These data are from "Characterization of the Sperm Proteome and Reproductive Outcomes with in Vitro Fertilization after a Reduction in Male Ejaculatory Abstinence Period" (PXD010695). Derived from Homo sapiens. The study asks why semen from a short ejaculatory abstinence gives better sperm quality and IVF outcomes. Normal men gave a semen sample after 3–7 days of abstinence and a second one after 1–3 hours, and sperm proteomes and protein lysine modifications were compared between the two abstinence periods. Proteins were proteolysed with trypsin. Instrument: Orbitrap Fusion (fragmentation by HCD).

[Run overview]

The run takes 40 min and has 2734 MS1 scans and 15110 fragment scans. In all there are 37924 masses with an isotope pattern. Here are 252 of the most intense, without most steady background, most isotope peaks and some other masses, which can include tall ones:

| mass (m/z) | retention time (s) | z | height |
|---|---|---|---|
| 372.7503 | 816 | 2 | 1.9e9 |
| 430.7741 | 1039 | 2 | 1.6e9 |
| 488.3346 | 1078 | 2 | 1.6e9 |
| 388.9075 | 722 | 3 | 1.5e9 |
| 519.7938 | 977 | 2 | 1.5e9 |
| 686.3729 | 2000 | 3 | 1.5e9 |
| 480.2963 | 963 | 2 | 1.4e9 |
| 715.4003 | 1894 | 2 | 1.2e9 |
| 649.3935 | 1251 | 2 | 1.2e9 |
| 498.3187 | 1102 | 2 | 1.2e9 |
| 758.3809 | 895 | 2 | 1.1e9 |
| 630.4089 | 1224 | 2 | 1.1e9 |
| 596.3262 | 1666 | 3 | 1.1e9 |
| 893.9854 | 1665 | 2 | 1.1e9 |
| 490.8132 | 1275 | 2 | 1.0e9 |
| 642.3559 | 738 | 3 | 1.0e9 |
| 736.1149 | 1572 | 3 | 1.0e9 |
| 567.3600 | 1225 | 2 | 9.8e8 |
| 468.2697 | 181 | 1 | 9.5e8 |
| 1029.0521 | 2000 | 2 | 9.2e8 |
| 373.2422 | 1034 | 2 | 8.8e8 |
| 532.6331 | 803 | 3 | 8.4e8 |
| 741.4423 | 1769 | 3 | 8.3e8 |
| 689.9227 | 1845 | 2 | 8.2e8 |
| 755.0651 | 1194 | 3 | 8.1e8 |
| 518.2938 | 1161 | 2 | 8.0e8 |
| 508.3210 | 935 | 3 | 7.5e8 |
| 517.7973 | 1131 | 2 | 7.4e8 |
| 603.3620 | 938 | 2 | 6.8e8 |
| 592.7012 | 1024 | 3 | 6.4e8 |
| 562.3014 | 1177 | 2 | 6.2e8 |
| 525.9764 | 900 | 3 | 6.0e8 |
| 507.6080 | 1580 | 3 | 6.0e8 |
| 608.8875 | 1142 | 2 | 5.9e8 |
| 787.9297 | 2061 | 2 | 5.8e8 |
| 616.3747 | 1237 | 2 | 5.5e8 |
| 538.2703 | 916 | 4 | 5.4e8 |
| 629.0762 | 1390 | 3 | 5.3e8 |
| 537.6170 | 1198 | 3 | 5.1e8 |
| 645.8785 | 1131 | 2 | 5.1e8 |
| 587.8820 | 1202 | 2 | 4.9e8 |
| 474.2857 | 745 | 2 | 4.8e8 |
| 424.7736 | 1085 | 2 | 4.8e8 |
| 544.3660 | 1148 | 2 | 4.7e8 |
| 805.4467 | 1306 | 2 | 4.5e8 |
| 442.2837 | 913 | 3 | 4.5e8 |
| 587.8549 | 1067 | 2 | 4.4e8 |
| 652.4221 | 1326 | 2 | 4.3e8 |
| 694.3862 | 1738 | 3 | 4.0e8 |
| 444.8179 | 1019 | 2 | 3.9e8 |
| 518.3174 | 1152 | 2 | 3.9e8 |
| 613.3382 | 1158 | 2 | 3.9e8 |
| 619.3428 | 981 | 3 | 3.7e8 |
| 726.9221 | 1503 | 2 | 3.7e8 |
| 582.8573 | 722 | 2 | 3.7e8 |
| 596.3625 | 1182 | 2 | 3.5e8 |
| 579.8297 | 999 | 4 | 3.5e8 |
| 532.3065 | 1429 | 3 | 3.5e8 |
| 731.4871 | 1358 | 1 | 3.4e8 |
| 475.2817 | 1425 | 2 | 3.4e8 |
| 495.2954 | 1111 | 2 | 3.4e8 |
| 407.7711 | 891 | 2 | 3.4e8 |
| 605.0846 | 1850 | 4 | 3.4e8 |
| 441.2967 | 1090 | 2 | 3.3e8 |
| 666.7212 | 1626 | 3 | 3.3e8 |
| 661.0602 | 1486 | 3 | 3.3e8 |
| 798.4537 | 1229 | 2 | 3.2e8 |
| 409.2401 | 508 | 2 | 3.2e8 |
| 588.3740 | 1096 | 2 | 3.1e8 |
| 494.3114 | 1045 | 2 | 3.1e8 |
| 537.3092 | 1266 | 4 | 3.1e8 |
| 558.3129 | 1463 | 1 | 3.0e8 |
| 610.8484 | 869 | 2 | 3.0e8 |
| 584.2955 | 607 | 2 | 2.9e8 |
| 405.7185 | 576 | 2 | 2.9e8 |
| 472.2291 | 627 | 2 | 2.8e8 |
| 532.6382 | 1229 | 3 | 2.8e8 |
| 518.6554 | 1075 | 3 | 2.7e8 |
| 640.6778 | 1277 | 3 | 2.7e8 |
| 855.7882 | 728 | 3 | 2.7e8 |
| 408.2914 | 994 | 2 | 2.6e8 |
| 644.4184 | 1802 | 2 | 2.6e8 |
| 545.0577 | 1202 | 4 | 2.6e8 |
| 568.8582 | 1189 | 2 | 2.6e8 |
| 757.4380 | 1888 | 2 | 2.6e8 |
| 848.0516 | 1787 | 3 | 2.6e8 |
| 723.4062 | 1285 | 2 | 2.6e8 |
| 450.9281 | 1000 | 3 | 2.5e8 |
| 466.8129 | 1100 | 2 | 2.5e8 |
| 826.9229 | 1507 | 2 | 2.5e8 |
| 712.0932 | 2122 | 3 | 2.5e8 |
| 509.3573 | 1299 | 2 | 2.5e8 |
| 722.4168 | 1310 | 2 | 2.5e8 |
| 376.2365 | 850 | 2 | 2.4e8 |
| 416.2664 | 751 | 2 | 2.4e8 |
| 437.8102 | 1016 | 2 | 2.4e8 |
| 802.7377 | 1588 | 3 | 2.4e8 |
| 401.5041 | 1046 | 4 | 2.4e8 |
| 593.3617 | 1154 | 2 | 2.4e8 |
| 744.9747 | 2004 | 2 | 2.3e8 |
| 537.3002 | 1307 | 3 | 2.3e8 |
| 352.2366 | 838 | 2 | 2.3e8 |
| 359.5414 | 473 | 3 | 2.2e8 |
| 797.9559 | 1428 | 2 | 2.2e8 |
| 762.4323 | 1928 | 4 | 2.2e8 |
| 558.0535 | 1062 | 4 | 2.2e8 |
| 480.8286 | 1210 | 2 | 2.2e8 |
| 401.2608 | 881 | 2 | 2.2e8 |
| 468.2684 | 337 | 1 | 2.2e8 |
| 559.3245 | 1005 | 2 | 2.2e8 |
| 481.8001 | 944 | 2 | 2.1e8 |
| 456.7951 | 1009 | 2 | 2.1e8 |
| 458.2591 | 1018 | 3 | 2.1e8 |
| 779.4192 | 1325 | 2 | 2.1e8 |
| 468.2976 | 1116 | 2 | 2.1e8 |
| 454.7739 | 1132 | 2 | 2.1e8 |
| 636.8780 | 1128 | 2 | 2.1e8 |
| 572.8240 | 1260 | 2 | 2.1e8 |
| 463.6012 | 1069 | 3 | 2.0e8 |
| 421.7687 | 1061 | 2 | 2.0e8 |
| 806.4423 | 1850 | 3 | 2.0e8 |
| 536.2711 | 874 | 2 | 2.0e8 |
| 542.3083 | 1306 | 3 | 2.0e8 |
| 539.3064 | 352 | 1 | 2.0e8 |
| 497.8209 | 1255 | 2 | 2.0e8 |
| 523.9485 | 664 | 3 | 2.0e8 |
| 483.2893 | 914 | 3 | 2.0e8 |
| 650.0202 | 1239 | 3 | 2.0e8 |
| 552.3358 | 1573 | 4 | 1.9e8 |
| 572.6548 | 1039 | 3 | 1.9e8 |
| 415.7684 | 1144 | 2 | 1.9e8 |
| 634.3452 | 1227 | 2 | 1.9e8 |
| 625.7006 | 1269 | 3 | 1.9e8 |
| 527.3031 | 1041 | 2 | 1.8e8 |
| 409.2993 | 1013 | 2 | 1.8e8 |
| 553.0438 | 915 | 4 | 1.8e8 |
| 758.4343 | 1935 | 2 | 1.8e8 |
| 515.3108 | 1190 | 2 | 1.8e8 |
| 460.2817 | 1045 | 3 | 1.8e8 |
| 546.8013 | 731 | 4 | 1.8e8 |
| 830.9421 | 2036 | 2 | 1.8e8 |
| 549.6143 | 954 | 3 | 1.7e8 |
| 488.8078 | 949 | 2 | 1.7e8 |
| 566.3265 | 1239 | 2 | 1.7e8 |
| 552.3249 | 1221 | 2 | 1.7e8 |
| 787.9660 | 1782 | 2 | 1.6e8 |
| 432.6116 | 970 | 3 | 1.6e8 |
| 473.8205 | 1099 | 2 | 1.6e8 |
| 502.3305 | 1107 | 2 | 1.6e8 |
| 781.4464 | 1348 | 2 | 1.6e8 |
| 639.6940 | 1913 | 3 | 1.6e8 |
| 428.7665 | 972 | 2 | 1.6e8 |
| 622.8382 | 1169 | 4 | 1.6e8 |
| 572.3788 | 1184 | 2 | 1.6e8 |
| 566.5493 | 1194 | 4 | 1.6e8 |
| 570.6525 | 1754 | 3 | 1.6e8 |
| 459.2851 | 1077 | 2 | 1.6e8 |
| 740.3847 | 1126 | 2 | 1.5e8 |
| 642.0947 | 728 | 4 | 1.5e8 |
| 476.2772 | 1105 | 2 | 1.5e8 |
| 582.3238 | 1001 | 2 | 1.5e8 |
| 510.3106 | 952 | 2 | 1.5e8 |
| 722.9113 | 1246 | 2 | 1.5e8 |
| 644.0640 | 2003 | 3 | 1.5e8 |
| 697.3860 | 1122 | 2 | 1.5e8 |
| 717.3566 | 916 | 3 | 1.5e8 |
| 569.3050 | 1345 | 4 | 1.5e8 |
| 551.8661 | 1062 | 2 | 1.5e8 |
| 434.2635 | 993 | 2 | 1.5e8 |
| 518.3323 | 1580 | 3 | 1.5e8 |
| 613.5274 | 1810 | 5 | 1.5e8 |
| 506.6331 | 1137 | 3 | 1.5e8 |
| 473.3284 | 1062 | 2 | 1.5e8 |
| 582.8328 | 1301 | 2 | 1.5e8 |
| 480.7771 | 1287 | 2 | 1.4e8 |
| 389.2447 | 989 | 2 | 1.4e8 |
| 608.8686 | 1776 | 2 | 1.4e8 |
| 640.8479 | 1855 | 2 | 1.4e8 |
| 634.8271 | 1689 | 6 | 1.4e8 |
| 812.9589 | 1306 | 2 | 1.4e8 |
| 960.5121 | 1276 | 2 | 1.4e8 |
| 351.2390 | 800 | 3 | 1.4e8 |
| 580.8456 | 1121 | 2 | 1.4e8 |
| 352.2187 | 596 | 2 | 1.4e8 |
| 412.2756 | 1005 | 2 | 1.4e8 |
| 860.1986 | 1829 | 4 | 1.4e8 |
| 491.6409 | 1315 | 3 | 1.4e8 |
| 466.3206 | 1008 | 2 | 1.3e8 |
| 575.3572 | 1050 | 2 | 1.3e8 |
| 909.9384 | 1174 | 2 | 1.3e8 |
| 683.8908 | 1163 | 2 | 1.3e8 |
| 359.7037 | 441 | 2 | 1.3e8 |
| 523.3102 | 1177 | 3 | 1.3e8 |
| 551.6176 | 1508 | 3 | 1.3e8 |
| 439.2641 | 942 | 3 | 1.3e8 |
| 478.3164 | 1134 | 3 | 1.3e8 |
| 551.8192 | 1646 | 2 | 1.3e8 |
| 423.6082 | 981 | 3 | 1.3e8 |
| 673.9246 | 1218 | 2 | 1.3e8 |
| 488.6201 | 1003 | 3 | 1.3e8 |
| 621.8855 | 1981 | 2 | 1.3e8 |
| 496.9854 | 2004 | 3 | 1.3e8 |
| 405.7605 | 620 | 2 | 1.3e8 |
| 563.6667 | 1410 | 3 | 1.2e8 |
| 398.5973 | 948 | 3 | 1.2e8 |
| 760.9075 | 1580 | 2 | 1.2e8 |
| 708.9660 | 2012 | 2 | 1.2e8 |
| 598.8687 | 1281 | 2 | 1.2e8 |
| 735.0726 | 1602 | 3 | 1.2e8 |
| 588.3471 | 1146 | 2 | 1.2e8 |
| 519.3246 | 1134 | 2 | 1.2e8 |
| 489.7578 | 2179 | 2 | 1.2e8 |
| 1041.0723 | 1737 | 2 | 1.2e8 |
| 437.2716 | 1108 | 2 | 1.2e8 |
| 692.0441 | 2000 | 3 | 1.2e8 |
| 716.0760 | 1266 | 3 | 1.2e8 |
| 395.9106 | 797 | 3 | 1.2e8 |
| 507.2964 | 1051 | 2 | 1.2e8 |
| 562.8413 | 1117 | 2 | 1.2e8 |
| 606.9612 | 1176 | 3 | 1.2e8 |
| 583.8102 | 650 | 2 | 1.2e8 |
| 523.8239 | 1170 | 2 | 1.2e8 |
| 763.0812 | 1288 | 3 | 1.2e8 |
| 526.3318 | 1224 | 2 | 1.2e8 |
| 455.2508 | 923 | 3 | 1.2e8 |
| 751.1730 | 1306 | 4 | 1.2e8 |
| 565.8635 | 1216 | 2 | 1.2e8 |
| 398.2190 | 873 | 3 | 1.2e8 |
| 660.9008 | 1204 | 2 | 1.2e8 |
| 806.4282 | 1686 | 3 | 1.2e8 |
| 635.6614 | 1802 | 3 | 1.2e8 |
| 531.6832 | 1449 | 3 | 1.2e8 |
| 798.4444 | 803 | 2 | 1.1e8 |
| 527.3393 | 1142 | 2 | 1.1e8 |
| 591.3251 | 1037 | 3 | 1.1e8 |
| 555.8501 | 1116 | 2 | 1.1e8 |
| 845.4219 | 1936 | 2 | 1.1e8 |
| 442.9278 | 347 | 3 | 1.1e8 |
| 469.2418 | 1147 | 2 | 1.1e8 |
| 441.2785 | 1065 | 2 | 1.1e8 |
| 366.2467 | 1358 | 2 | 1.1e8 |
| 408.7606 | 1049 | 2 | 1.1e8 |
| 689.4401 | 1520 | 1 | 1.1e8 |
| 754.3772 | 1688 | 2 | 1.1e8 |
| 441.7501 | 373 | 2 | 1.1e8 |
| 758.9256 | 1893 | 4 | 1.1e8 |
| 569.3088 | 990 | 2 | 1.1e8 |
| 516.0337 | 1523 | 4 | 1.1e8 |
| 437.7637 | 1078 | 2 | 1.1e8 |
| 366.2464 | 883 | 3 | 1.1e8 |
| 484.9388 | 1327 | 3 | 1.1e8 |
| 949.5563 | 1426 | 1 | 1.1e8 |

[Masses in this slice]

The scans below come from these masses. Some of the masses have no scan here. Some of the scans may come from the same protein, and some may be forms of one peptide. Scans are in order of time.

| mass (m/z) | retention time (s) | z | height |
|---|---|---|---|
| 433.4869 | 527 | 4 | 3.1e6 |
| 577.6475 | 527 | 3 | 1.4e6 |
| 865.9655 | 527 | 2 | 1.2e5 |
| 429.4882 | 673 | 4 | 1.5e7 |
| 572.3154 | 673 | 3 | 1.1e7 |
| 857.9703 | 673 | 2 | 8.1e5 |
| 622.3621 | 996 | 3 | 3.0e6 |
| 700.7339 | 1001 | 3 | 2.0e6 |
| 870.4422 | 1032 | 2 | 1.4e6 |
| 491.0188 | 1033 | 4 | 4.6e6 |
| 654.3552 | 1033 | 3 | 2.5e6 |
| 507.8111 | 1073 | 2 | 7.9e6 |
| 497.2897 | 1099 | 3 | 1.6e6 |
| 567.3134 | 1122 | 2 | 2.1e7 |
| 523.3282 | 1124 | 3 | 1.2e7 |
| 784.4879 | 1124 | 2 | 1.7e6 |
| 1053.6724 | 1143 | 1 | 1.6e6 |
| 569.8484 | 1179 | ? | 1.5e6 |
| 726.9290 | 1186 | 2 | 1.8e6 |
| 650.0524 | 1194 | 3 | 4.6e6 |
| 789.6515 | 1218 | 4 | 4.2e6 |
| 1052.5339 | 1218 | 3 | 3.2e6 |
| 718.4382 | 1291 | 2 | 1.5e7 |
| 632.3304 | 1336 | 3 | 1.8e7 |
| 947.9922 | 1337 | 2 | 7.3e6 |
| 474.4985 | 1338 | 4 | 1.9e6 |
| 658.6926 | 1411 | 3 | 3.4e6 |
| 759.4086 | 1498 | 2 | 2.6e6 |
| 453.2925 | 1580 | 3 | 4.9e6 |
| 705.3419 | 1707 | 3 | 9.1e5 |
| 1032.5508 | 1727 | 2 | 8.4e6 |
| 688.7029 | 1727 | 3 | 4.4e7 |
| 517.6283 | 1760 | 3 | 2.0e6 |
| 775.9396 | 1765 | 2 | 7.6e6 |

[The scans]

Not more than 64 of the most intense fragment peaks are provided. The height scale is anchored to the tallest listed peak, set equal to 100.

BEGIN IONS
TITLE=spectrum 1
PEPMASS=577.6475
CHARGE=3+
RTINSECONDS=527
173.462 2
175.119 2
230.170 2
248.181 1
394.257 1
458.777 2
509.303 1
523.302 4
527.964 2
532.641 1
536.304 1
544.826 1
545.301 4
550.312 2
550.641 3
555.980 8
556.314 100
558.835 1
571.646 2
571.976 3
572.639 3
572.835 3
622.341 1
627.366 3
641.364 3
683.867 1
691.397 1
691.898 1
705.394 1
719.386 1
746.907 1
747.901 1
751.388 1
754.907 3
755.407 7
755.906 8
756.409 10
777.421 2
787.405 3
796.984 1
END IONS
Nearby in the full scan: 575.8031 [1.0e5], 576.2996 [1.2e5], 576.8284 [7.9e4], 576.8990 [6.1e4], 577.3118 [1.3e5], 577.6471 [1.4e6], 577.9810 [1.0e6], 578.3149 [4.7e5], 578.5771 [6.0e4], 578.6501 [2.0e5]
Proposed sequence: [+229.1629]-AK[+229.1629]EEEVHQM[+15.9949]R
Probability correct: 90%
Source protein: Cilia- and flagella-associated protein 58 (CFAP58, Q5T655)
Assignments: y1 = 175.119, b3++ = 394.257, b4++ = 458.777, b5++ = 523.302, b6++ = 572.835, b7++ = 641.364, b8++ = 705.394, y5-CH4SO = 622.341, y6-CH4SO = 751.388, prec-CH4SO+++ = 556.314, prec-H2O+++ = 571.646, prec-NH3+++ = 571.976, cleaved tag = 230.170

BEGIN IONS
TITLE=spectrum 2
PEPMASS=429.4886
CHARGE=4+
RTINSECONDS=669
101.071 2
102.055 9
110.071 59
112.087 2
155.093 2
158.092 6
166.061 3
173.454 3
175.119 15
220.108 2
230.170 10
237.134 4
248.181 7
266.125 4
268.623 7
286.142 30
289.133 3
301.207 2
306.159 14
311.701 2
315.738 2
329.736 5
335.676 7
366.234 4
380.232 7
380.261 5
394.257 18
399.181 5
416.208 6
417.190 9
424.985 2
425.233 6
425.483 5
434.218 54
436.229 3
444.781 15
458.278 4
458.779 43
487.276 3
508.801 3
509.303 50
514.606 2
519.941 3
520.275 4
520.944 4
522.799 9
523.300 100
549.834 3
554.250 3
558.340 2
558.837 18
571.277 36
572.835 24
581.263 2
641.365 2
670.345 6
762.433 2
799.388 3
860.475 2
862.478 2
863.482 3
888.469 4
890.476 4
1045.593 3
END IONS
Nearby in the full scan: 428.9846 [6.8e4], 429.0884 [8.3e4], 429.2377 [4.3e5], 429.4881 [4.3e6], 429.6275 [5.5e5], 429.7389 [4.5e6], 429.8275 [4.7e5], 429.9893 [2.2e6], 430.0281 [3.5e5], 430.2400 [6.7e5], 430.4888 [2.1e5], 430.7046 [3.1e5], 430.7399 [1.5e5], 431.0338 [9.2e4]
Against scan 1, this peptide measures about 16.00 Da lighter. Recurring here: that scan's b3++, b4++, b5++, b6++, b7++ and y1.
Proposed sequence: [+229.1629]-AK[+229.1629]EEEVHQMR
Probability correct: 99%
Source protein: Cilia- and flagella-associated protein 58 (CFAP58, Q5T655)
Assignments: y1 = 175.119, y2 = 306.159, y3 = 434.218, y4 = 571.277, y4++ = 286.142, y5 = 670.345, y5++ = 335.676, y6 = 799.388, b1 = 301.207, b2++ = 329.736, b3++ = 394.257, b4++ = 458.779, b5 = 1045.593, b5++ = 523.300, b6++ = 572.835, b7++ = 641.365, y1-NH3 = 158.092, y2-NH3 = 289.133, y3-H2O = 416.208, y3-NH3 = 417.190, y4-NH3 = 554.250, prec-H2O++++ = 424.985, prec-NH3++++ = 425.233, int VH = 237.134, int HQ = 266.125, immonium Q = 101.071, immonium E = 102.055, immonium H = 110.071, immonium R-NH3 = 112.087, cleaved tag = 230.170, prec-NH3++++ 13C = 425.483

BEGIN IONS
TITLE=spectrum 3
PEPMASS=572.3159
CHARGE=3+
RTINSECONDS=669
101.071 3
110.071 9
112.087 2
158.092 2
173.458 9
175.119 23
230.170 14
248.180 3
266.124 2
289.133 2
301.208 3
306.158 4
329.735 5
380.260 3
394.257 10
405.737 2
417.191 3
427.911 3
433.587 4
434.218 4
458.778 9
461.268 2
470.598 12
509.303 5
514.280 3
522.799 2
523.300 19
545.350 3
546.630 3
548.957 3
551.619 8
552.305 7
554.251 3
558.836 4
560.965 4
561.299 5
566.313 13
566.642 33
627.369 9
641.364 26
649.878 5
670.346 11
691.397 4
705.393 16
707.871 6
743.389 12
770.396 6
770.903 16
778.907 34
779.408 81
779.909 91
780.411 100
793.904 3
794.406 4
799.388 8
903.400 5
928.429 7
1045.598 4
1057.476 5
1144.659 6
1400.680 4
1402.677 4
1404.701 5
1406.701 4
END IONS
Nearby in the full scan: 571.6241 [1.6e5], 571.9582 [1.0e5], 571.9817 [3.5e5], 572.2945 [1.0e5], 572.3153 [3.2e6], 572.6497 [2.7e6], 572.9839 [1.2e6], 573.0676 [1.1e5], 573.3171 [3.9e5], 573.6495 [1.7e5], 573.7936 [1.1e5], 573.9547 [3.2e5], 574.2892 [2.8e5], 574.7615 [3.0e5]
Same neutral mass as scan 2, in a different charge state and at about the same time. Recurring here: that scan's b5, b5++, b7++, y1, y2, y3, y5 and y6.
Proposed sequence: [+229.1629]-AK[+229.1629]EEEVHQMR
Probability correct: 99%
Source protein: Cilia- and flagella-associated protein 58 (CFAP58, Q5T655)
Assignments: y1 = 175.119, y2 = 306.158, y3 = 434.218, y5 = 670.346, y6 = 799.388, y7 = 928.429, y8 = 1057.476, y9++ = 707.871, b1 = 301.208, b2++ = 329.735, b3++ = 394.257, b4++ = 458.778, b5 = 1045.598, b5++ = 523.300, b6 = 1144.659, b7++ = 641.364, b8++ = 705.393, y1-NH3 = 158.092, y2-NH3 = 289.133, y3-NH3 = 417.191, y4-NH3 = 554.251, prec-H2O+++ = 566.313, prec-NH3+++ = 566.642, immonium Q = 101.071, immonium H = 110.071, immonium R-NH3 = 112.087, cleaved tag = 230.170

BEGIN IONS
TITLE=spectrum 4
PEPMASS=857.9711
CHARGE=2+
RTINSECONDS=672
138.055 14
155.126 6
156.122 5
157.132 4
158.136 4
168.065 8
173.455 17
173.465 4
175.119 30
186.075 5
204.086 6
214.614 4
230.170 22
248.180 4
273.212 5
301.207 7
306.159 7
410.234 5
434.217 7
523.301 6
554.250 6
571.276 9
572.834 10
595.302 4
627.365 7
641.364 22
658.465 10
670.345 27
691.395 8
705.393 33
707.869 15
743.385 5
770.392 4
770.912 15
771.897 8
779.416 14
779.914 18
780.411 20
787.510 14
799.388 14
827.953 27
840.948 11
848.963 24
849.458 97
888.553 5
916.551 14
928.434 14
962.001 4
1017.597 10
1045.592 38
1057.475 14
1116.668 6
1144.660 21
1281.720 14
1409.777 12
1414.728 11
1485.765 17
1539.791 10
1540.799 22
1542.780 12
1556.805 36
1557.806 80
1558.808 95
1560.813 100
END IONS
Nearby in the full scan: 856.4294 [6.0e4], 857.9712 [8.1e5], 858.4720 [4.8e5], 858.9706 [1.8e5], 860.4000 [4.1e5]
The same neutral mass as scan 3, at another charge and at about the same time. Recurring here: that scan's y1, y2, y3, y5, y6, y7, y8 and y9++.
Proposed sequence: [+229.1629]-AK[+229.1629]EEEVHQMR
Probability correct: 99%
Source protein: Cilia- and flagella-associated protein 58 (CFAP58, Q5T655)
Assignments: y1 = 175.119, y2 = 306.159, y3 = 434.217, y4 = 571.276, y5 = 670.345, y6 = 799.388, y7 = 928.434, y8 = 1057.475, y9 = 1414.728, y9++ = 707.869, b1 = 301.207, b2 = 658.465, b3 = 787.510, b4 = 916.551, b5 = 1045.592, b5++ = 523.301, b6 = 1144.660, b6++ = 572.834, b7 = 1281.720, b7++ = 641.364, b8 = 1409.777, b8++ = 705.393, b9++ = 770.912, y4-NH3 = 554.250, a1 = 273.212, a4 = 888.553, a5 = 1017.597, a6 = 1116.668, prec-H2O++ = 848.963, prec-NH3++ = 849.458, cleaved tag = 230.170

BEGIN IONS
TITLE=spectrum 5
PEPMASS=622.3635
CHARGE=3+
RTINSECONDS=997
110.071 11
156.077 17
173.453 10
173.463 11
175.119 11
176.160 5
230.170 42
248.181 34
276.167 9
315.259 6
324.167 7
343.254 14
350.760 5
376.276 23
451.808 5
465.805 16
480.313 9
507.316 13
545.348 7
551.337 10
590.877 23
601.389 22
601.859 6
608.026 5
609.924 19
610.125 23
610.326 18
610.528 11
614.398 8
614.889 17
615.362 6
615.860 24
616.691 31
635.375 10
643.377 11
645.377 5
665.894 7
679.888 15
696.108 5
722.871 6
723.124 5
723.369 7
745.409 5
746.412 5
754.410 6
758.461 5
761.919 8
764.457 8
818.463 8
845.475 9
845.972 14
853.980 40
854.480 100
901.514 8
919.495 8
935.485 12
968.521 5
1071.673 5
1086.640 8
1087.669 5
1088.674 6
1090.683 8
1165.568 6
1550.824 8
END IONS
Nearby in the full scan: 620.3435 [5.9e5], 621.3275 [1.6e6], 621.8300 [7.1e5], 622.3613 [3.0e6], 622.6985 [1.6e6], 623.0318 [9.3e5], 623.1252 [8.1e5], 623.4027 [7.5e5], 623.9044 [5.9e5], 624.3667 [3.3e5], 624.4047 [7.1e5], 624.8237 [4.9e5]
Proposed sequence: [+229.1629]-LK[+229.1629]TEGNEQMK[+229.1629]
Probability correct: 99%
Source protein: Small glutamine-rich tetratricopeptide repeat-containing protein alpha (SGTA, O43765)
Assignments: y1 = 376.276, y2 = 507.316, y3 = 635.375, y6 = 935.485, y8 = 1165.568, y9++ = 761.919, b1 = 343.254, b2++ = 350.760, b4++ = 465.805, b6++ = 551.337, b7++ = 615.860, b8++ = 679.888, b9++ = 745.409, y4-H2O = 746.412, a1 = 315.259, prec-NH3+++ = 616.691, int K[+229.1629]TEG = 645.377, cleaved tag = 230.170

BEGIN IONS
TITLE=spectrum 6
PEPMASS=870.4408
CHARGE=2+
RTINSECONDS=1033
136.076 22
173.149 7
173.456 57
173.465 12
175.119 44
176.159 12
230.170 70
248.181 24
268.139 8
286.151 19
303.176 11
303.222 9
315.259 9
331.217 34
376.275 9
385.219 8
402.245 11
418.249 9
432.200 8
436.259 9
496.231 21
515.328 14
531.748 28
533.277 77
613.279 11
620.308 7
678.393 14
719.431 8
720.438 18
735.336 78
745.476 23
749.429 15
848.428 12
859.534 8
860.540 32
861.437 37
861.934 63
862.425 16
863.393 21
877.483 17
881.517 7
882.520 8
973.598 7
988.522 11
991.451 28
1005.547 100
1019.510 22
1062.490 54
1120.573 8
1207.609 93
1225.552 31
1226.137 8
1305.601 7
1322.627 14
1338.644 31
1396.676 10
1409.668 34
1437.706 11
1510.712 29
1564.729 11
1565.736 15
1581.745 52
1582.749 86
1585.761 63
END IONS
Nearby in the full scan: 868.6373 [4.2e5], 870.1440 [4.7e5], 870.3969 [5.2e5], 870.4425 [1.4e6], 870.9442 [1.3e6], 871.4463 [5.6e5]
Proposed sequence: [+229.1629]-TSDSDQQAYLVQR
Probability correct: 99%
Source protein: Optineurin (OPTN, Q96CV9)
Assignments: y1 = 175.119, y2 = 303.176, y3 = 402.245, y4 = 515.328, y5 = 678.393, y6 = 749.429, y7 = 877.483, y8 = 1005.547, y9 = 1120.573, y10 = 1207.609, y11 = 1322.627, y12 = 1409.668, b1 = 331.217, b2 = 418.249, b3 = 533.277, b4 = 620.308, b5 = 735.336, b6 = 863.393, b7 = 991.451, b8 = 1062.490, b9 = 1225.552, b10 = 1338.644, b11 = 1437.706, y2-NH3 = 286.151, y3-NH3 = 385.219, y8-NH3 = 988.522, y11-NH3 = 1305.601, a1 = 303.222, prec-H2O++ = 861.437, prec-NH3++ = 861.934, immonium Y = 136.076, cleaved tag = 230.170

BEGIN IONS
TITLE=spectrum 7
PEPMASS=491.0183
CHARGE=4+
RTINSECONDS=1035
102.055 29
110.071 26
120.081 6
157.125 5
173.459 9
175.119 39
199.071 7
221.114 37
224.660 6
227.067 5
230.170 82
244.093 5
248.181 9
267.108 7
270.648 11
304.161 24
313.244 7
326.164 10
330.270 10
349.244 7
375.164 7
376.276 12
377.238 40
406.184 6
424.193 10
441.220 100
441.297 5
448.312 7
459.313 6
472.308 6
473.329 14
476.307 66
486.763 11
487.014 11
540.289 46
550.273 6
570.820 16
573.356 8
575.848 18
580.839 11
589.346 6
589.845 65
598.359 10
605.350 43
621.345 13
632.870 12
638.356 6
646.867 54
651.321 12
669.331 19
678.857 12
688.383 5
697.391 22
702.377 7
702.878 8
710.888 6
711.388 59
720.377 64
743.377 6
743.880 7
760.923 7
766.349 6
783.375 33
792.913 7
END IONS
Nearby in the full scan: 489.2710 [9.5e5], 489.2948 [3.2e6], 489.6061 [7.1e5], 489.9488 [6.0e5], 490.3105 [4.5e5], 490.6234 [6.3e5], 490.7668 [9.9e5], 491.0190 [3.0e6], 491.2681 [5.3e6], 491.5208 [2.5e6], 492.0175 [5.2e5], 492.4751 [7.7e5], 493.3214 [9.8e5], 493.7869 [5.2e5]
Proposed sequence: [+229.1629]-FVEDTK[+229.1629]NEVHER
Probability correct: 99%
Source protein: Carbonyl reductase [NADPH] 3 (CBR3, O75828)
Assignments: y1 = 175.119, y2 = 304.161, y3 = 441.220, y3++ = 221.114, y4 = 540.289, y4++ = 270.648, y5 = 669.331, y6 = 783.375, y7++ = 570.820, y8++ = 621.345, y9++ = 678.857, y10++ = 743.377, y11++ = 792.913, b1 = 377.238, b2 = 476.307, b3 = 605.350, b4 = 720.377, b6++ = 589.845, b7++ = 646.867, b8++ = 711.388, b9++ = 760.923, y3-NH3 = 424.193, y5-H2O = 651.321, y5-H2O++ = 326.164, y6-NH3 = 766.349, b6-H2O++ = 580.839, b7-NH3++ = 638.356, b8-NH3++ = 702.878, a1 = 349.244, a2 = 448.312, prec-NH3++++ = 486.763, int NE = 244.093, int HE = 267.108, int TK[+229.1629] = 459.313, int K[+229.1629]N = 472.308, int TK[+229.1629]N = 573.356, int DTK[+229.1629]N = 688.383, immonium E = 102.055, immonium H = 110.071, immonium F = 120.081, cleaved tag = 230.170, prec-NH3++++ 13C = 487.014, y10++ 13C = 743.880

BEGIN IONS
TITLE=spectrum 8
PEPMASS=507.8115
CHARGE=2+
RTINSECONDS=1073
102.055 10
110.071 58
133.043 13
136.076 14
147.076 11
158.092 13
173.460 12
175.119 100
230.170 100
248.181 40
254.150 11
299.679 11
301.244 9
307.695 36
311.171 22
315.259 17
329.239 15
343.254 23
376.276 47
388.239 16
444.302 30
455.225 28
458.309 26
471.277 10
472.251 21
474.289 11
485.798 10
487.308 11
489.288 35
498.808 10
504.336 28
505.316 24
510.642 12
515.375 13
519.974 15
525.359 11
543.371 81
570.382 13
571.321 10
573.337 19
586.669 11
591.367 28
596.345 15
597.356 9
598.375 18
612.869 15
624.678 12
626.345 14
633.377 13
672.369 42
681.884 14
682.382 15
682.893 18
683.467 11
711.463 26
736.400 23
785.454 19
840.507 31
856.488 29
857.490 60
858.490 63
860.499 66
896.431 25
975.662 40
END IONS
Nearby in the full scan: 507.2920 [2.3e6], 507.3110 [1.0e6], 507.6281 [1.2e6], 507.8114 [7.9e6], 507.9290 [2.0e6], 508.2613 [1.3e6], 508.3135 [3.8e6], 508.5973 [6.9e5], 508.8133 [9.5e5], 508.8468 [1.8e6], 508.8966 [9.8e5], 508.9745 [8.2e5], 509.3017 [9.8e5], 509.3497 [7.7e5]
Proposed sequence: [+229.1629]-LTVPAER
Probability correct: 98%
Source protein: Tektin-2 (TEKT2, Q9UIF3)
Assignments: y1 = 175.119, y4 = 472.251, y5 = 571.321, y6 = 672.369, b1 = 343.254, b2 = 444.302, b3 = 543.371, b5 = 711.463, b6 = 840.507, y1-NH3 = 158.092, y4-NH3 = 455.225, b3-H2O = 525.359, a1 = 315.259, a3 = 515.375, a5 = 683.467, prec-H2O++ = 498.808, immonium E = 102.055, cleaved tag = 230.170
Further peaks fit a co-eluting peptide: [+229.1629]-GTTHC[+57.0215]YDGLLR, charge 3, m/z 507.93; its peaks: b2 = 388.239, y4 = 458.309, b3 = 489.288, y5 = 573.337, b4 = 626.345, y6 = 736.400, y7 = 896.431

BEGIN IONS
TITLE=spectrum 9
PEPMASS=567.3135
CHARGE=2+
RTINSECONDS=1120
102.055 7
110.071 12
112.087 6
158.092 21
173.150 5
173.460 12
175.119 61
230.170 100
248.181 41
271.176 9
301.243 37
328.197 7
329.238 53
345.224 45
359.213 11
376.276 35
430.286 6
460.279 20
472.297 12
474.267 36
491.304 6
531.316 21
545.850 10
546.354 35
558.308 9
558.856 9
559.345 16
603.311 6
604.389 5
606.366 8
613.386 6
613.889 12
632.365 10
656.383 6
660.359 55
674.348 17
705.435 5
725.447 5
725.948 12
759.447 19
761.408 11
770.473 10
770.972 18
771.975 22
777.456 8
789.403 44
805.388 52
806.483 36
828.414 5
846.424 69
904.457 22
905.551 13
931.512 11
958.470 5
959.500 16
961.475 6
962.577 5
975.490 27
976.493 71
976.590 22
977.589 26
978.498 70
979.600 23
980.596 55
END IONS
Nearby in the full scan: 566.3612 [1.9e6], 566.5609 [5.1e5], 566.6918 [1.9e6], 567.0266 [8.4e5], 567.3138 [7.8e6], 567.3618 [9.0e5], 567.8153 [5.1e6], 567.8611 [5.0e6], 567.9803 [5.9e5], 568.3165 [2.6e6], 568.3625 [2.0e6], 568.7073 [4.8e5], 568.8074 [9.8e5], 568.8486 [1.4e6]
Proposed sequence: [+229.1629]-VMAEEGLR
Probability correct: 99%
Source protein: Phosphatidylserine lipase ABHD16A (ABHD16A, O95870)
Assignments: y1 = 175.119, y3 = 345.224, y4 = 474.267, y5 = 603.311, y6 = 674.348, y7 = 805.388, b1 = 329.238, b2 = 460.279, b3 = 531.316, b4 = 660.359, b5 = 789.403, b6 = 846.424, b7 = 959.500, y1-NH3 = 158.092, y2-NH3 = 271.176, y3-NH3 = 328.197, b6-H2O = 828.414, a1 = 301.243, a4 = 632.365, a5 = 761.408, a7 = 931.512, prec-H2O++ = 558.308, immonium E = 102.055, immonium R-NH3 = 112.087, cleaved tag = 230.170

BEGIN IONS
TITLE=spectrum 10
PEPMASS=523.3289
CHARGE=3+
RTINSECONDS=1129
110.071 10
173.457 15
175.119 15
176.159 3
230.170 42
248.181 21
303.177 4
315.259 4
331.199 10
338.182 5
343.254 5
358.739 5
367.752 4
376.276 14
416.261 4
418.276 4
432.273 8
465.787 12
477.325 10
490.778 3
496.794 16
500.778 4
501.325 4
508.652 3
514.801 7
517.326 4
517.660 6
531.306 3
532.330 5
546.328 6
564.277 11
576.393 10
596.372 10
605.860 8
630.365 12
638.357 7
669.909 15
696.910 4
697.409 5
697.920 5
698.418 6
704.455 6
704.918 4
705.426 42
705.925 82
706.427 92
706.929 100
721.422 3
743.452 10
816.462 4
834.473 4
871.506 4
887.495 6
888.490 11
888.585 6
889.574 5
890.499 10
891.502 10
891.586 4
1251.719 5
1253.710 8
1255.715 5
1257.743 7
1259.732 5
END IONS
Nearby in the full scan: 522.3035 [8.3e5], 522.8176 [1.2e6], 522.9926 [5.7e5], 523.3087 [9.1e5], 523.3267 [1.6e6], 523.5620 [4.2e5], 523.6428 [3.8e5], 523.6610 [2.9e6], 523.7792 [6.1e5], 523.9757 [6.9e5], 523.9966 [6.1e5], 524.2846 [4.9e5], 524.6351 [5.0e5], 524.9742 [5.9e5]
Proposed sequence: [+229.1629]-FK[+229.1629]EEVTK[+229.1629]
Probability correct: 99%
Source protein: Cilia- and flagella-associated protein 58 (CFAP58, Q5T655)
Assignments: y1 = 376.276, y2 = 477.325, y3 = 576.393, y5 = 834.473, y6++ = 596.372, b2++ = 367.752, b3++ = 432.273, b4++ = 496.794, b5++ = 546.328, y5-H2O = 816.462, prec-H2O+++ = 517.326, cleaved tag = 230.170, prec-H2O+++ 13C = 517.660

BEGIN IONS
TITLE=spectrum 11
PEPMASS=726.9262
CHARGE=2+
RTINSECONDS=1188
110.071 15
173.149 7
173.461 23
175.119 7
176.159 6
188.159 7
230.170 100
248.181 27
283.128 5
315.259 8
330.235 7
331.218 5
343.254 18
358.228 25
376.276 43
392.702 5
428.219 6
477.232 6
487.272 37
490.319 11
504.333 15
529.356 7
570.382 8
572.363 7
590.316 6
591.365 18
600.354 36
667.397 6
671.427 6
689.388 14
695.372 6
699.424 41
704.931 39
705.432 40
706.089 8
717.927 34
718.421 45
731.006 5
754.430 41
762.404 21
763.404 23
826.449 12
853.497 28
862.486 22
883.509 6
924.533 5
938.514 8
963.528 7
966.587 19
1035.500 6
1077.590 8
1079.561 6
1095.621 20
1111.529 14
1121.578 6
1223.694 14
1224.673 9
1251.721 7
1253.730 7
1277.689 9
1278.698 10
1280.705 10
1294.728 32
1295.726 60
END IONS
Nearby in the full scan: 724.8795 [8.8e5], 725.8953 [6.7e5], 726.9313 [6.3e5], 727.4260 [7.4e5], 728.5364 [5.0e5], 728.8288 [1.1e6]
Proposed sequence: [+229.1629]-QELVYTNK[+229.1629]
Probability correct: 99%
Source protein: Optineurin (OPTN, Q96CV9)
Assignments: y1 = 376.276, y2 = 490.319, y3 = 591.365, y4 = 754.430, y5 = 853.497, y6 = 966.587, y7 = 1095.621, b1 = 358.228, b2 = 487.272, b3 = 600.354, b4 = 699.424, b5 = 862.486, b6 = 963.528, a1 = 330.235, a3 = 572.363, a4 = 671.427, prec-H2O++ = 717.927, cleaved tag = 230.170

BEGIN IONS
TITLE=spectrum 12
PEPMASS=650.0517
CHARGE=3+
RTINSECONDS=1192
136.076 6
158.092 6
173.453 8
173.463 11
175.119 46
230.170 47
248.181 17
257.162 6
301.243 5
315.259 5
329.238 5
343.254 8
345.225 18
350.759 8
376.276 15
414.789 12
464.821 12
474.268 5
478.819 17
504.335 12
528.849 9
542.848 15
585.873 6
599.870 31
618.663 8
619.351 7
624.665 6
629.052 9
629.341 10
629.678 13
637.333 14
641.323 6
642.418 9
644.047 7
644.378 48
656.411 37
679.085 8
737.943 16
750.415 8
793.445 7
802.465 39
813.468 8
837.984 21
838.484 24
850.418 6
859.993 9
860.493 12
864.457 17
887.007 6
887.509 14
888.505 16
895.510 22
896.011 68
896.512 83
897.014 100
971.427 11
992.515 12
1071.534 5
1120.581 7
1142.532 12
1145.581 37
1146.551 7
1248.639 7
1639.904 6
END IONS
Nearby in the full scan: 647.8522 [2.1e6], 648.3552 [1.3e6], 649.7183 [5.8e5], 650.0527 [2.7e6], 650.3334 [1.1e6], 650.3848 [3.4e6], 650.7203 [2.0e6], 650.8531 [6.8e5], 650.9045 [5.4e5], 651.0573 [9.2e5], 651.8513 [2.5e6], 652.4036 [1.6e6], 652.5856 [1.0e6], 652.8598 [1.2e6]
Proposed sequence: [+229.1629]-LK[+229.1629]QQQNLYEAVR
Probability correct: 99%
Source protein: Cilia- and flagella-associated protein 58 (CFAP58, Q5T655)
Assignments: y1 = 175.119, y3 = 345.225, y4 = 474.268, y5 = 637.333, y6 = 750.415, y7 = 864.457, y8 = 992.515, y9 = 1120.581, y10 = 1248.639, b1 = 343.254, b2++ = 350.759, b3++ = 414.789, b4++ = 478.819, b5++ = 542.848, b6++ = 599.870, b7++ = 656.411, b8++ = 737.943, b9++ = 802.465, b10++ = 837.984, b11++ = 887.509, y1-NH3 = 158.092, y2-NH3 = 257.162, a1 = 315.259, prec-H2O+++ = 644.047, prec-NH3+++ = 644.378, immonium Y = 136.076, cleaved tag = 230.170, b10++ 13C = 838.484

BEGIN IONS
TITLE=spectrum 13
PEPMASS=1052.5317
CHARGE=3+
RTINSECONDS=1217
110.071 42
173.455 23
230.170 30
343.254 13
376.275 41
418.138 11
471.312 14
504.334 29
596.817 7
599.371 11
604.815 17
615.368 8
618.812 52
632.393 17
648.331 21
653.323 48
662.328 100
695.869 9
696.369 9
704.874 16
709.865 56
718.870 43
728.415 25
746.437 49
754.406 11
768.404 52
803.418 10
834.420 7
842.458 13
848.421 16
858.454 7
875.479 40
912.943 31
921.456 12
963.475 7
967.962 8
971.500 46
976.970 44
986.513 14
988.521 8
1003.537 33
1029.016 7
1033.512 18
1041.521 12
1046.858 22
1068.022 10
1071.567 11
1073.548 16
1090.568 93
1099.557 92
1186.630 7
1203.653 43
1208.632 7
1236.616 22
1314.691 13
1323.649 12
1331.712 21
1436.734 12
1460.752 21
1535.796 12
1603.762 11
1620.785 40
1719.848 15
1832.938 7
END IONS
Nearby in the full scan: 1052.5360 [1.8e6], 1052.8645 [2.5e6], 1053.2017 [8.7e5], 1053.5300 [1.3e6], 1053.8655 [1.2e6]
Proposed sequence: [+229.1629]-LQQENEQHSLVC[+57.0215]EQLSQENQQK[+229.1629]
Probability correct: 99%
Source protein: Cilia- and flagella-associated protein 58 (CFAP58, Q5T655)
Assignments: y1 = 376.275, y2 = 504.334, y3 = 632.393, y4 = 746.437, y5 = 875.479, y6 = 1003.537, y7 = 1090.568, y8 = 1203.653, y9 = 1331.712, y10 = 1460.752, y11 = 1620.785, y12 = 1719.848, y13 = 1832.938, y15++ = 1029.016, b1 = 343.254, b2 = 471.312, b3 = 599.371, b4 = 728.415, b5 = 842.458, b6 = 971.500, b7 = 1099.557, b8 = 1236.616, b8++ = 618.812, b9 = 1323.649, b9++ = 662.328, b10 = 1436.734, b10++ = 718.870, b11 = 1535.796, b11++ = 768.404, b12++ = 848.421, b13++ = 912.943, b14++ = 976.970, b15++ = 1033.512, y3-NH3 = 615.368, y5-NH3 = 858.454, y6-NH3 = 986.513, y7-NH3 = 1073.548, y8-NH3 = 1186.630, y9-NH3 = 1314.691, y11-NH3 = 1603.762, b9-H2O++ = 653.323, b10-H2O++ = 709.865, b14-H2O++ = 967.962, b16-H2O++ = 1068.022, a7 = 1071.567, prec-NH3+++ = 1046.858, int C[+57.0215]EQ = 418.138, immonium H = 110.071, cleaved tag = 230.170

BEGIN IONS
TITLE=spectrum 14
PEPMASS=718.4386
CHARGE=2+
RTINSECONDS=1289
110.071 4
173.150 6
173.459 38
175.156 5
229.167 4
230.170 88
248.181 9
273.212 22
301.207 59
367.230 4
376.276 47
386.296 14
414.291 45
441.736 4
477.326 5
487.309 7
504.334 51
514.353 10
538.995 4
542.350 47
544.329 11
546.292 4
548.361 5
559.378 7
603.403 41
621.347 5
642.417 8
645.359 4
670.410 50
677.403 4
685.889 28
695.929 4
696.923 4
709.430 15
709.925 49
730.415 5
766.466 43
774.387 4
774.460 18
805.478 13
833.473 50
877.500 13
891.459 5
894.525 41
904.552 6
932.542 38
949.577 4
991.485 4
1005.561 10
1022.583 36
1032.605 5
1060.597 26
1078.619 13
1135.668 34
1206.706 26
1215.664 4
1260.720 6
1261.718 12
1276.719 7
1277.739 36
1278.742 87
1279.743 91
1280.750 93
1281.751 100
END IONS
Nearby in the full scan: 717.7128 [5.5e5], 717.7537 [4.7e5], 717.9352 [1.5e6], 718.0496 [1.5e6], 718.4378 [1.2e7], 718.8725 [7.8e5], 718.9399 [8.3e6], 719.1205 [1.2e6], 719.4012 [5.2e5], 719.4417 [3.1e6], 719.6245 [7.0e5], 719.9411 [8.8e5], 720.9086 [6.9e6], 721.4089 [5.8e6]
Proposed sequence: [+229.1629]-ALQQYVQK[+229.1629]
Probability correct: 99%
Source protein: Cilia- and flagella-associated protein 58 (CFAP58, Q5T655)
Assignments: y1 = 376.276, y2 = 504.334, y3 = 603.403, y4 = 766.466, y5 = 894.525, y6 = 1022.583, y7 = 1135.668, b1 = 301.207, b2 = 414.291, b3 = 542.350, b4 = 670.410, b5 = 833.473, b6 = 932.542, b7 = 1060.597, y2-NH3 = 487.309, y5-NH3 = 877.500, y6-NH3 = 1005.561, a1 = 273.212, a2 = 386.296, a3 = 514.353, a4 = 642.417, a5 = 805.478, a7 = 1032.605, prec-H2O++ = 709.430, prec-NH3++ = 709.925, cleaved tag = 230.170

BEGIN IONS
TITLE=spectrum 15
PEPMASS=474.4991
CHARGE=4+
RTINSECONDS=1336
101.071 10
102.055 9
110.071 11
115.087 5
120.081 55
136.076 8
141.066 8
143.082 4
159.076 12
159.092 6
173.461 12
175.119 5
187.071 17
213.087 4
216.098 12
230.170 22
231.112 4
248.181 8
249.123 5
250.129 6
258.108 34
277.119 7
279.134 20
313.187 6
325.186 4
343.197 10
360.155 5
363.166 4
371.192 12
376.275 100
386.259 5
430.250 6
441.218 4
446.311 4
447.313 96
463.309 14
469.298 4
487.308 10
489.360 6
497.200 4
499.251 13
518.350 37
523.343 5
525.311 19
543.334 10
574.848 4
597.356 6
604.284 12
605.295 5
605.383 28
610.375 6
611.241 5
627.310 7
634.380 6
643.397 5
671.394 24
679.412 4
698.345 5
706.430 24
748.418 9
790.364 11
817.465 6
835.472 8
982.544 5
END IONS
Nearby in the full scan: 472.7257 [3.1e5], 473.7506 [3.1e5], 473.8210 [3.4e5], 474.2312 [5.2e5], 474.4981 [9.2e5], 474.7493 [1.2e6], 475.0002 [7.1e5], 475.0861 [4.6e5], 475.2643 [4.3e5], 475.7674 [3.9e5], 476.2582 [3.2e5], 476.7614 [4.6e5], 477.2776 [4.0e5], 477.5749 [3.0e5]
Proposed sequence: ADALQAGASQFETSAAK[+229.1629]
Probability correct: 99%
Source protein: Vesicle-associated membrane protein 3 (VAMP3, Q15836) (or a close relative)
Assignments: y1 = 376.275, y2 = 447.313, y3 = 518.350, y4 = 605.383, y5 = 706.430, y6 = 835.472, y7 = 982.544, b2 = 187.071, b3 = 258.108, b4 = 371.192, b5 = 499.251, b7 = 627.310, b8 = 698.345, y6-H2O = 817.465, a2 = 159.076, a4 = 343.197, int AA-CO = 115.087, int AA = 143.082, int SQ = 216.098, int FE-CO = 249.123, int FE = 277.119, int ALQ = 313.187, int SQF = 363.166, immonium Q = 101.071, immonium E = 102.055, immonium F = 120.081, cleaved tag = 230.170

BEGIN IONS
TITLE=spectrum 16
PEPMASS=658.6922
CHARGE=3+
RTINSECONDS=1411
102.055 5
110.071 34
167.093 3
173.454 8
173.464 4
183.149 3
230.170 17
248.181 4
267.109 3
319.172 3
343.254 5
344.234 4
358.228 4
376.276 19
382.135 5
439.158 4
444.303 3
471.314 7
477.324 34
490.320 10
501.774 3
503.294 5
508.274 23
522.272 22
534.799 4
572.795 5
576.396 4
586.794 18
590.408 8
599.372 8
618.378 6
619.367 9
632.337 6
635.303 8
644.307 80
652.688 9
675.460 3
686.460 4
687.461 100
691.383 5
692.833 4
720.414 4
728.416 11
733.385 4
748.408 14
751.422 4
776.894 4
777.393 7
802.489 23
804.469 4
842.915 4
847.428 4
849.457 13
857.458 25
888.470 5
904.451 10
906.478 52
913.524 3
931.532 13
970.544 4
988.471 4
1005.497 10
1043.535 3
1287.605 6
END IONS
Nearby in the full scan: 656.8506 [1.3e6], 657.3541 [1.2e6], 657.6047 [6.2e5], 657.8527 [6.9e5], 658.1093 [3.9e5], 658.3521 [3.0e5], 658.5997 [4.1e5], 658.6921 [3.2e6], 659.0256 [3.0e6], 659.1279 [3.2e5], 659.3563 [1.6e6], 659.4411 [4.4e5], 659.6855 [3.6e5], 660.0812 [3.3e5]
Proposed sequence: [+229.1629]-LFEETGHEDPITK[+229.1629]
Probability correct: 99%
Source protein: Prolyl endopeptidase-like (PREPL, Q4J6C6)
Assignments: y1 = 376.276, y2 = 477.324, y3 = 590.408, y4 = 687.461, y4++ = 344.234, y5 = 802.489, y6 = 931.532, y7++ = 534.799, b1 = 343.254, b2 = 490.320, b3 = 619.367, b4 = 748.408, b5 = 849.457, b6 = 906.478, b7 = 1043.535, b7++ = 522.272, b8++ = 586.794, b9 = 1287.605, b9++ = 644.307, b10++ = 692.833, y6-H2O = 913.524, b6-H2O = 888.470, b9-H2O++ = 635.303, a4 = 720.414, prec-H2O+++ = 652.688, int HE = 267.109, int HED = 382.135, int GHED = 439.158, immonium E = 102.055, immonium H = 110.071, cleaved tag = 230.170

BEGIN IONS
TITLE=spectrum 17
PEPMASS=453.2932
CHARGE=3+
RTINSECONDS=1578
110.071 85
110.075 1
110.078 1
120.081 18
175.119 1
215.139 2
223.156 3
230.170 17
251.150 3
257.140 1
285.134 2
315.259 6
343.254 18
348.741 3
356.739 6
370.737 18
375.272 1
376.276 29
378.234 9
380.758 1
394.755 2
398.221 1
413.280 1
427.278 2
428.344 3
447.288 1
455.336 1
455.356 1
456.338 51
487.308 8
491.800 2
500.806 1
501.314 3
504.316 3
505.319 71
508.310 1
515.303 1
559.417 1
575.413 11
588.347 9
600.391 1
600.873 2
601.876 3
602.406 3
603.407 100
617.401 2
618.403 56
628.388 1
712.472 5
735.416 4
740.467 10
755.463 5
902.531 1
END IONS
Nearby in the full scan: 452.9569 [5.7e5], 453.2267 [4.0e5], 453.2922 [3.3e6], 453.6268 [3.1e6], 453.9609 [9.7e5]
Proposed sequence: [+229.1629]-IIFHLEK[+229.1629]
Probability correct: 99%
Source protein: Cilia- and flagella-associated protein 58 (CFAP58, Q5T655)
Assignments: y1 = 376.276, y2 = 505.319, y3 = 618.403, y4 = 755.463, y4++ = 378.234, y5 = 902.531, y6++ = 508.310, b1 = 343.254, b2 = 456.338, b3 = 603.407, b4 = 740.467, b4++ = 370.737, b5++ = 427.278, b6++ = 491.800, y2-H2O = 487.308, y3-H2O = 600.391, a1 = 315.259, a2 = 428.344, a3 = 575.413, a4 = 712.472, prec-H2O+++ = 447.288, int HL-CO = 223.156, int HL = 251.150, int FH-CO = 257.140, int FH = 285.134, int IFH = 398.221, immonium H = 110.071, immonium F = 120.081, cleaved tag = 230.170

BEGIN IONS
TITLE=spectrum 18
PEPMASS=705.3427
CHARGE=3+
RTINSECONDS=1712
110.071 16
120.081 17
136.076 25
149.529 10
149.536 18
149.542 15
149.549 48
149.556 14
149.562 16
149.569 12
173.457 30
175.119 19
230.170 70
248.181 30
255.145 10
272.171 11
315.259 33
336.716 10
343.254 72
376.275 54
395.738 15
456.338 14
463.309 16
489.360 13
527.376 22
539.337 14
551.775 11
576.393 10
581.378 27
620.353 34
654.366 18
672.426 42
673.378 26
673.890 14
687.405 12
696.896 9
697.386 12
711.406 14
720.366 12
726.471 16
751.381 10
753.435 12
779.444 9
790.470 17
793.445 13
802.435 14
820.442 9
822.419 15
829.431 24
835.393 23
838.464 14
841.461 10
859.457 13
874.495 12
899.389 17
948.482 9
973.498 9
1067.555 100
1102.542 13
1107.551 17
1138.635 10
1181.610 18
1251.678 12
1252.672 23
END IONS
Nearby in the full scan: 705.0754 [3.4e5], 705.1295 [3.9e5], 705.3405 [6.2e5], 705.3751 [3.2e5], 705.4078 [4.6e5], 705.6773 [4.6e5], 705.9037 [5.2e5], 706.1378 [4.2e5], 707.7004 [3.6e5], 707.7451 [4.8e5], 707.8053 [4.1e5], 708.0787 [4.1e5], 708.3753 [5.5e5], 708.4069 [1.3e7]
Proposed sequence: [+229.1629]-LLAC[+57.0215]DGNEIDTM[+15.9949]FVDR
Probability correct: 99%
Source protein: Phosphatidylserine lipase ABHD16A (ABHD16A, O95870)
Assignments: y1 = 175.119, y7 = 899.389, b1 = 343.254, b2 = 456.338, b3 = 527.376, b4 = 687.405, b5 = 802.435, b6 = 859.457, b7 = 973.498, b8 = 1102.542, y6-CH4SO = 720.366, y7-CH4SO = 835.393, y8-CH4SO = 948.482, a1 = 315.259, immonium F = 120.081, cleaved tag = 230.170

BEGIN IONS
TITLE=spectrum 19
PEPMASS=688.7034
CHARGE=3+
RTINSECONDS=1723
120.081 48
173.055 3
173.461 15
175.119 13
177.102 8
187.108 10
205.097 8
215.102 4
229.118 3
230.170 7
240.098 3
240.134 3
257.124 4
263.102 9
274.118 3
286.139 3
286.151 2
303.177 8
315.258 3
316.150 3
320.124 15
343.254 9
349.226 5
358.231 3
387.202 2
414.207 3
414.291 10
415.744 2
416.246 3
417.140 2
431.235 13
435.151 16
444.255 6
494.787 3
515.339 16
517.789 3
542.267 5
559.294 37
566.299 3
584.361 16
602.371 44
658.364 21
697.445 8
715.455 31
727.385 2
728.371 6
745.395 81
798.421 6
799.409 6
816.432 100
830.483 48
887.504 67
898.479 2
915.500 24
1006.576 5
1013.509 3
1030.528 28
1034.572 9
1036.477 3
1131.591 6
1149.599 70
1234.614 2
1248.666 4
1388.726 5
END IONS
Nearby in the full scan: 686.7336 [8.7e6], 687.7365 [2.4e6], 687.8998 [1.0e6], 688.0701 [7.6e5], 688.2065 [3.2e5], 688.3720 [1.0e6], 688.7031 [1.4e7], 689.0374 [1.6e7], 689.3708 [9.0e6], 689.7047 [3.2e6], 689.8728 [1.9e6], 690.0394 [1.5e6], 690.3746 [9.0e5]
Proposed sequence: [+229.1629]-IATSLDGFDVASVQQQR
Probability correct: 99%
Source protein: Perilipin-3 (PLIN3, O60664)
Assignments: y1 = 175.119, y2 = 303.177, y3 = 431.235, y4 = 559.294, y5 = 658.364, y6 = 745.395, y7 = 816.432, y8 = 915.500, y9 = 1030.528, y11 = 1234.614, b1 = 343.254, b2 = 414.291, b3 = 515.339, b4 = 602.371, b5 = 715.455, b6 = 830.483, b7 = 887.504, b8 = 1034.572, b9 = 1149.599, b10 = 1248.666, y2-NH3 = 286.151, y3-NH3 = 414.207, y4-NH3 = 542.267, y6-H2O = 727.385, y6-NH3 = 728.371, y7-H2O = 798.421, y7-NH3 = 799.409, y8-NH3 = 898.479, y9-NH3 = 1013.509, b4-H2O = 584.361, b5-H2O = 697.445, b9-H2O = 1131.591, b12-H2O = 1388.726, a1 = 315.258, a8 = 1006.576, int DG = 173.055, int GF-CO = 177.102, int SV = 187.108, int GF = 205.097, int DV = 215.102, int LD = 229.118, int QQ = 257.124, int FD = 263.102, int LDG = 286.139, int SLD = 316.150, int DGF = 320.124, int DGFD = 435.151, immonium F = 120.081, cleaved tag = 230.170

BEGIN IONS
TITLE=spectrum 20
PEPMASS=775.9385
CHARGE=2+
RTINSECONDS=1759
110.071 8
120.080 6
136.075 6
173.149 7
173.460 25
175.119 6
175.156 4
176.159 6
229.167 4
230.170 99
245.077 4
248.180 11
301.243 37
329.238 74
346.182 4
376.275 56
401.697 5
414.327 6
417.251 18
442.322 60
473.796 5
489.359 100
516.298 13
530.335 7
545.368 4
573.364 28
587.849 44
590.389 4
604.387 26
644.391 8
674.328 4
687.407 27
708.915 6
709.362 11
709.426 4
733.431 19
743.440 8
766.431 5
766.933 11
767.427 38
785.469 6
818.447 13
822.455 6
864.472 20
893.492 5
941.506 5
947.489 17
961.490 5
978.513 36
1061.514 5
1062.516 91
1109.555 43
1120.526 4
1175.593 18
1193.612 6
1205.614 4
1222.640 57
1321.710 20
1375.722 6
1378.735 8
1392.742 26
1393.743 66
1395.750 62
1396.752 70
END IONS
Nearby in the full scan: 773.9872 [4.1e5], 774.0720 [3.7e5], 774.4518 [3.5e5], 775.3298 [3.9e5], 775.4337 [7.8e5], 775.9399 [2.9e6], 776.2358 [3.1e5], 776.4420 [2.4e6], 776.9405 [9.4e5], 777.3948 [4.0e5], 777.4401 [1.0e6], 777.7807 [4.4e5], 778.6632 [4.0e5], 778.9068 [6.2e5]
Proposed sequence: [+229.1629]-VLMNMEDIK[+229.1629]
Probability correct: 99%
Source protein: Cilia- and flagella-associated protein 58 (CFAP58, Q5T655)
Assignments: y1 = 376.275, y2 = 489.359, y3 = 604.387, y4 = 733.431, y5 = 864.472, y6 = 978.513, y7 = 1109.555, y8 = 1222.640, b1 = 329.238, b2 = 442.322, b3 = 573.364, b4 = 687.407, b5 = 818.447, b6 = 947.489, b7 = 1062.516, b8 = 1175.593, y6-NH3 = 961.490, y8-NH3 = 1205.614, a1 = 301.243, a2 = 414.327, a3 = 545.368, prec-H2O++ = 766.933, prec-NH3++ = 767.427, int ED = 245.077, cleaved tag = 230.170

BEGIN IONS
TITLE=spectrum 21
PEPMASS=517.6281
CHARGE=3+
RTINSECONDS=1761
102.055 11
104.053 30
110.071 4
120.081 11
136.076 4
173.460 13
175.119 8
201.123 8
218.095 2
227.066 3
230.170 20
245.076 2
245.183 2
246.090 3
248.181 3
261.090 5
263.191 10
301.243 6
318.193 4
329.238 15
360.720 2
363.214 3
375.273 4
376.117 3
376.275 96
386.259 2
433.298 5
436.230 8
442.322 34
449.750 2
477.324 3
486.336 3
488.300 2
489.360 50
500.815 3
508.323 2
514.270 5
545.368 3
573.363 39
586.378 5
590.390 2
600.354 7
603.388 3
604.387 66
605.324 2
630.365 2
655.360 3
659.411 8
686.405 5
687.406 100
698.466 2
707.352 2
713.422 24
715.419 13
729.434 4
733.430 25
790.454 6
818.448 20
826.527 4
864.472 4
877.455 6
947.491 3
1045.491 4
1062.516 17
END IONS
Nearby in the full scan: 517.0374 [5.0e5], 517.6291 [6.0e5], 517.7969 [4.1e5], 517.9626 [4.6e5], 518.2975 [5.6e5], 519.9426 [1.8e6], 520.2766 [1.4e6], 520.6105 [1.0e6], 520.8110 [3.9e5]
The same neutral mass as scan 20, at another charge and at about the same time. Recurring here: scan 20's b5, b6, b7, y1, y2, y3, y4 and y5.
Proposed sequence: [+229.1629]-VLMNMEDIK[+229.1629]
Probability correct: 99%
Source protein: Cilia- and flagella-associated protein 58 (CFAP58, Q5T655)
Assignments: y1 = 376.275, y2 = 489.360, y2++ = 245.183, y3 = 604.387, y4 = 733.430, y5 = 864.472, b1 = 329.238, b2 = 442.322, b3 = 573.363, b4 = 687.406, b5 = 818.448, b6 = 947.491, b7 = 1062.516, y3-H2O = 586.378, y4-H2O = 715.419, b7-NH3 = 1045.491, a1 = 301.243, a3 = 545.368, a4 = 659.411, a5 = 790.454, int MN-CO = 218.095, int ED-H2O = 227.066, int ED = 245.076, int MN = 246.090, int ME = 261.090, int MED = 376.117, immonium E = 102.055, immonium M = 104.053, cleaved tag = 230.170

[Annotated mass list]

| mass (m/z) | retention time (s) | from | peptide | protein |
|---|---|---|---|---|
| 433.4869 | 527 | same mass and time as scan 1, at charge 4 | [+229.1629]-AK[+229.1629]EEEVHQM[+15.9949]R | CFAP58 |
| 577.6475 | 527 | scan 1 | [+229.1629]-AK[+229.1629]EEEVHQM[+15.9949]R | CFAP58 |
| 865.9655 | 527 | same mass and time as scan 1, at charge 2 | [+229.1629]-AK[+229.1629]EEEVHQM[+15.9949]R | CFAP58 |
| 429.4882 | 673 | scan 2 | [+229.1629]-AK[+229.1629]EEEVHQMR | CFAP58 |
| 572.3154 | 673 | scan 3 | [+229.1629]-AK[+229.1629]EEEVHQMR | CFAP58 |
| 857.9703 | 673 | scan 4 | [+229.1629]-AK[+229.1629]EEEVHQMR | CFAP58 |
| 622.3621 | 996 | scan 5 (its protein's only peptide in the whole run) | [+229.1629]-LK[+229.1629]TEGNEQMK[+229.1629] | SGTA (rests on one peptide) |
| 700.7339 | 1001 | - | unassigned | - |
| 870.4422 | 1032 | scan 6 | [+229.1629]-TSDSDQQAYLVQR | OPTN |
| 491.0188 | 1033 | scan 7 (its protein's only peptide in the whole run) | [+229.1629]-FVEDTK[+229.1629]NEVHER | CBR3 (rests on one peptide) |
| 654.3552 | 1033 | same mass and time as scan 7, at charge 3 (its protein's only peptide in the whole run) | [+229.1629]-FVEDTK[+229.1629]NEVHER | CBR3 (rests on one peptide) |
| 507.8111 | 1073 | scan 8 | [+229.1629]-LTVPAER | TEKT2 |
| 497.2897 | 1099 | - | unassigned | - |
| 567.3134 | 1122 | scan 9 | [+229.1629]-VMAEEGLR | ABHD16A |
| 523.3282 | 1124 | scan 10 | [+229.1629]-FK[+229.1629]EEVTK[+229.1629] | CFAP58 |
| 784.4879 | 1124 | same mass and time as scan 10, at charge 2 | [+229.1629]-FK[+229.1629]EEVTK[+229.1629] | CFAP58 |
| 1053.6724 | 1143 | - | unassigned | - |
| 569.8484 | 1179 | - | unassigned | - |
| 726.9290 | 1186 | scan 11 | [+229.1629]-QELVYTNK[+229.1629] | OPTN |
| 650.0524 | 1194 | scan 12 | [+229.1629]-LK[+229.1629]QQQNLYEAVR | CFAP58 |
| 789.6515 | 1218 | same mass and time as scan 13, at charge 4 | [+229.1629]-LQQENEQHSLVC[+57.0215]EQLSQENQQK[+229.1629] | CFAP58 |
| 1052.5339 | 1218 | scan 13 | [+229.1629]-LQQENEQHSLVC[+57.0215]EQLSQENQQK[+229.1629] | CFAP58 |
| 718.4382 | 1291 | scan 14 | [+229.1629]-ALQQYVQK[+229.1629] | CFAP58 |
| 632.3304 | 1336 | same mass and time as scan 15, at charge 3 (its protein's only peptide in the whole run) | ADALQAGASQFETSAAK[+229.1629] | VAMP3 (or a close relative) (rests on one peptide) |
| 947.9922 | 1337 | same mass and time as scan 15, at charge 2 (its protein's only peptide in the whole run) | ADALQAGASQFETSAAK[+229.1629] | VAMP3 (or a close relative) (rests on one peptide) |
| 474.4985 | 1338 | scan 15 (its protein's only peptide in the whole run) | ADALQAGASQFETSAAK[+229.1629] | VAMP3 (or a close relative) (rests on one peptide) |
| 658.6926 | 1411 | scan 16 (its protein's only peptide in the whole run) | [+229.1629]-LFEETGHEDPITK[+229.1629] | PREPL (rests on one peptide) |
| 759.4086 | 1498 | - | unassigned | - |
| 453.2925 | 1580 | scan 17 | [+229.1629]-IIFHLEK[+229.1629] | CFAP58 |
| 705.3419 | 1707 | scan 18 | [+229.1629]-LLAC[+57.0215]DGNEIDTM[+15.9949]FVDR | ABHD16A |
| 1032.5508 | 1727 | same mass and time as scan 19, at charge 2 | [+229.1629]-IATSLDGFDVASVQQQR | PLIN3 |
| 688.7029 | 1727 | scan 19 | [+229.1629]-IATSLDGFDVASVQQQR | PLIN3 |
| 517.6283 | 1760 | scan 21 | [+229.1629]-VLMNMEDIK[+229.1629] | CFAP58 |
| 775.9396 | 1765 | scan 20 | [+229.1629]-VLMNMEDIK[+229.1629] | CFAP58 |

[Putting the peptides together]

- Scans 1, 2, 3, 4, 10, 12, 13, 14, 17, 20 and 21: 7 peptides of Cilia- and flagella-associated protein 58 (CFAP58, Q5T655). These scans cover residues 154-160, 241-248, 284-305, 311-320, 434-440, 456-464 and 484-495 of its 872 residues.
- Scans 6 and 11: 2 peptides of Optineurin (OPTN, Q96CV9). These scans cover residues 352-359 and 525-537 of its 577 residues.
- Scans 9 and 18: 2 peptides of Phosphatidylserine lipase ABHD16A (ABHD16A, O95870). These scans cover residues 255-270 and 461-468 of its 558 residues.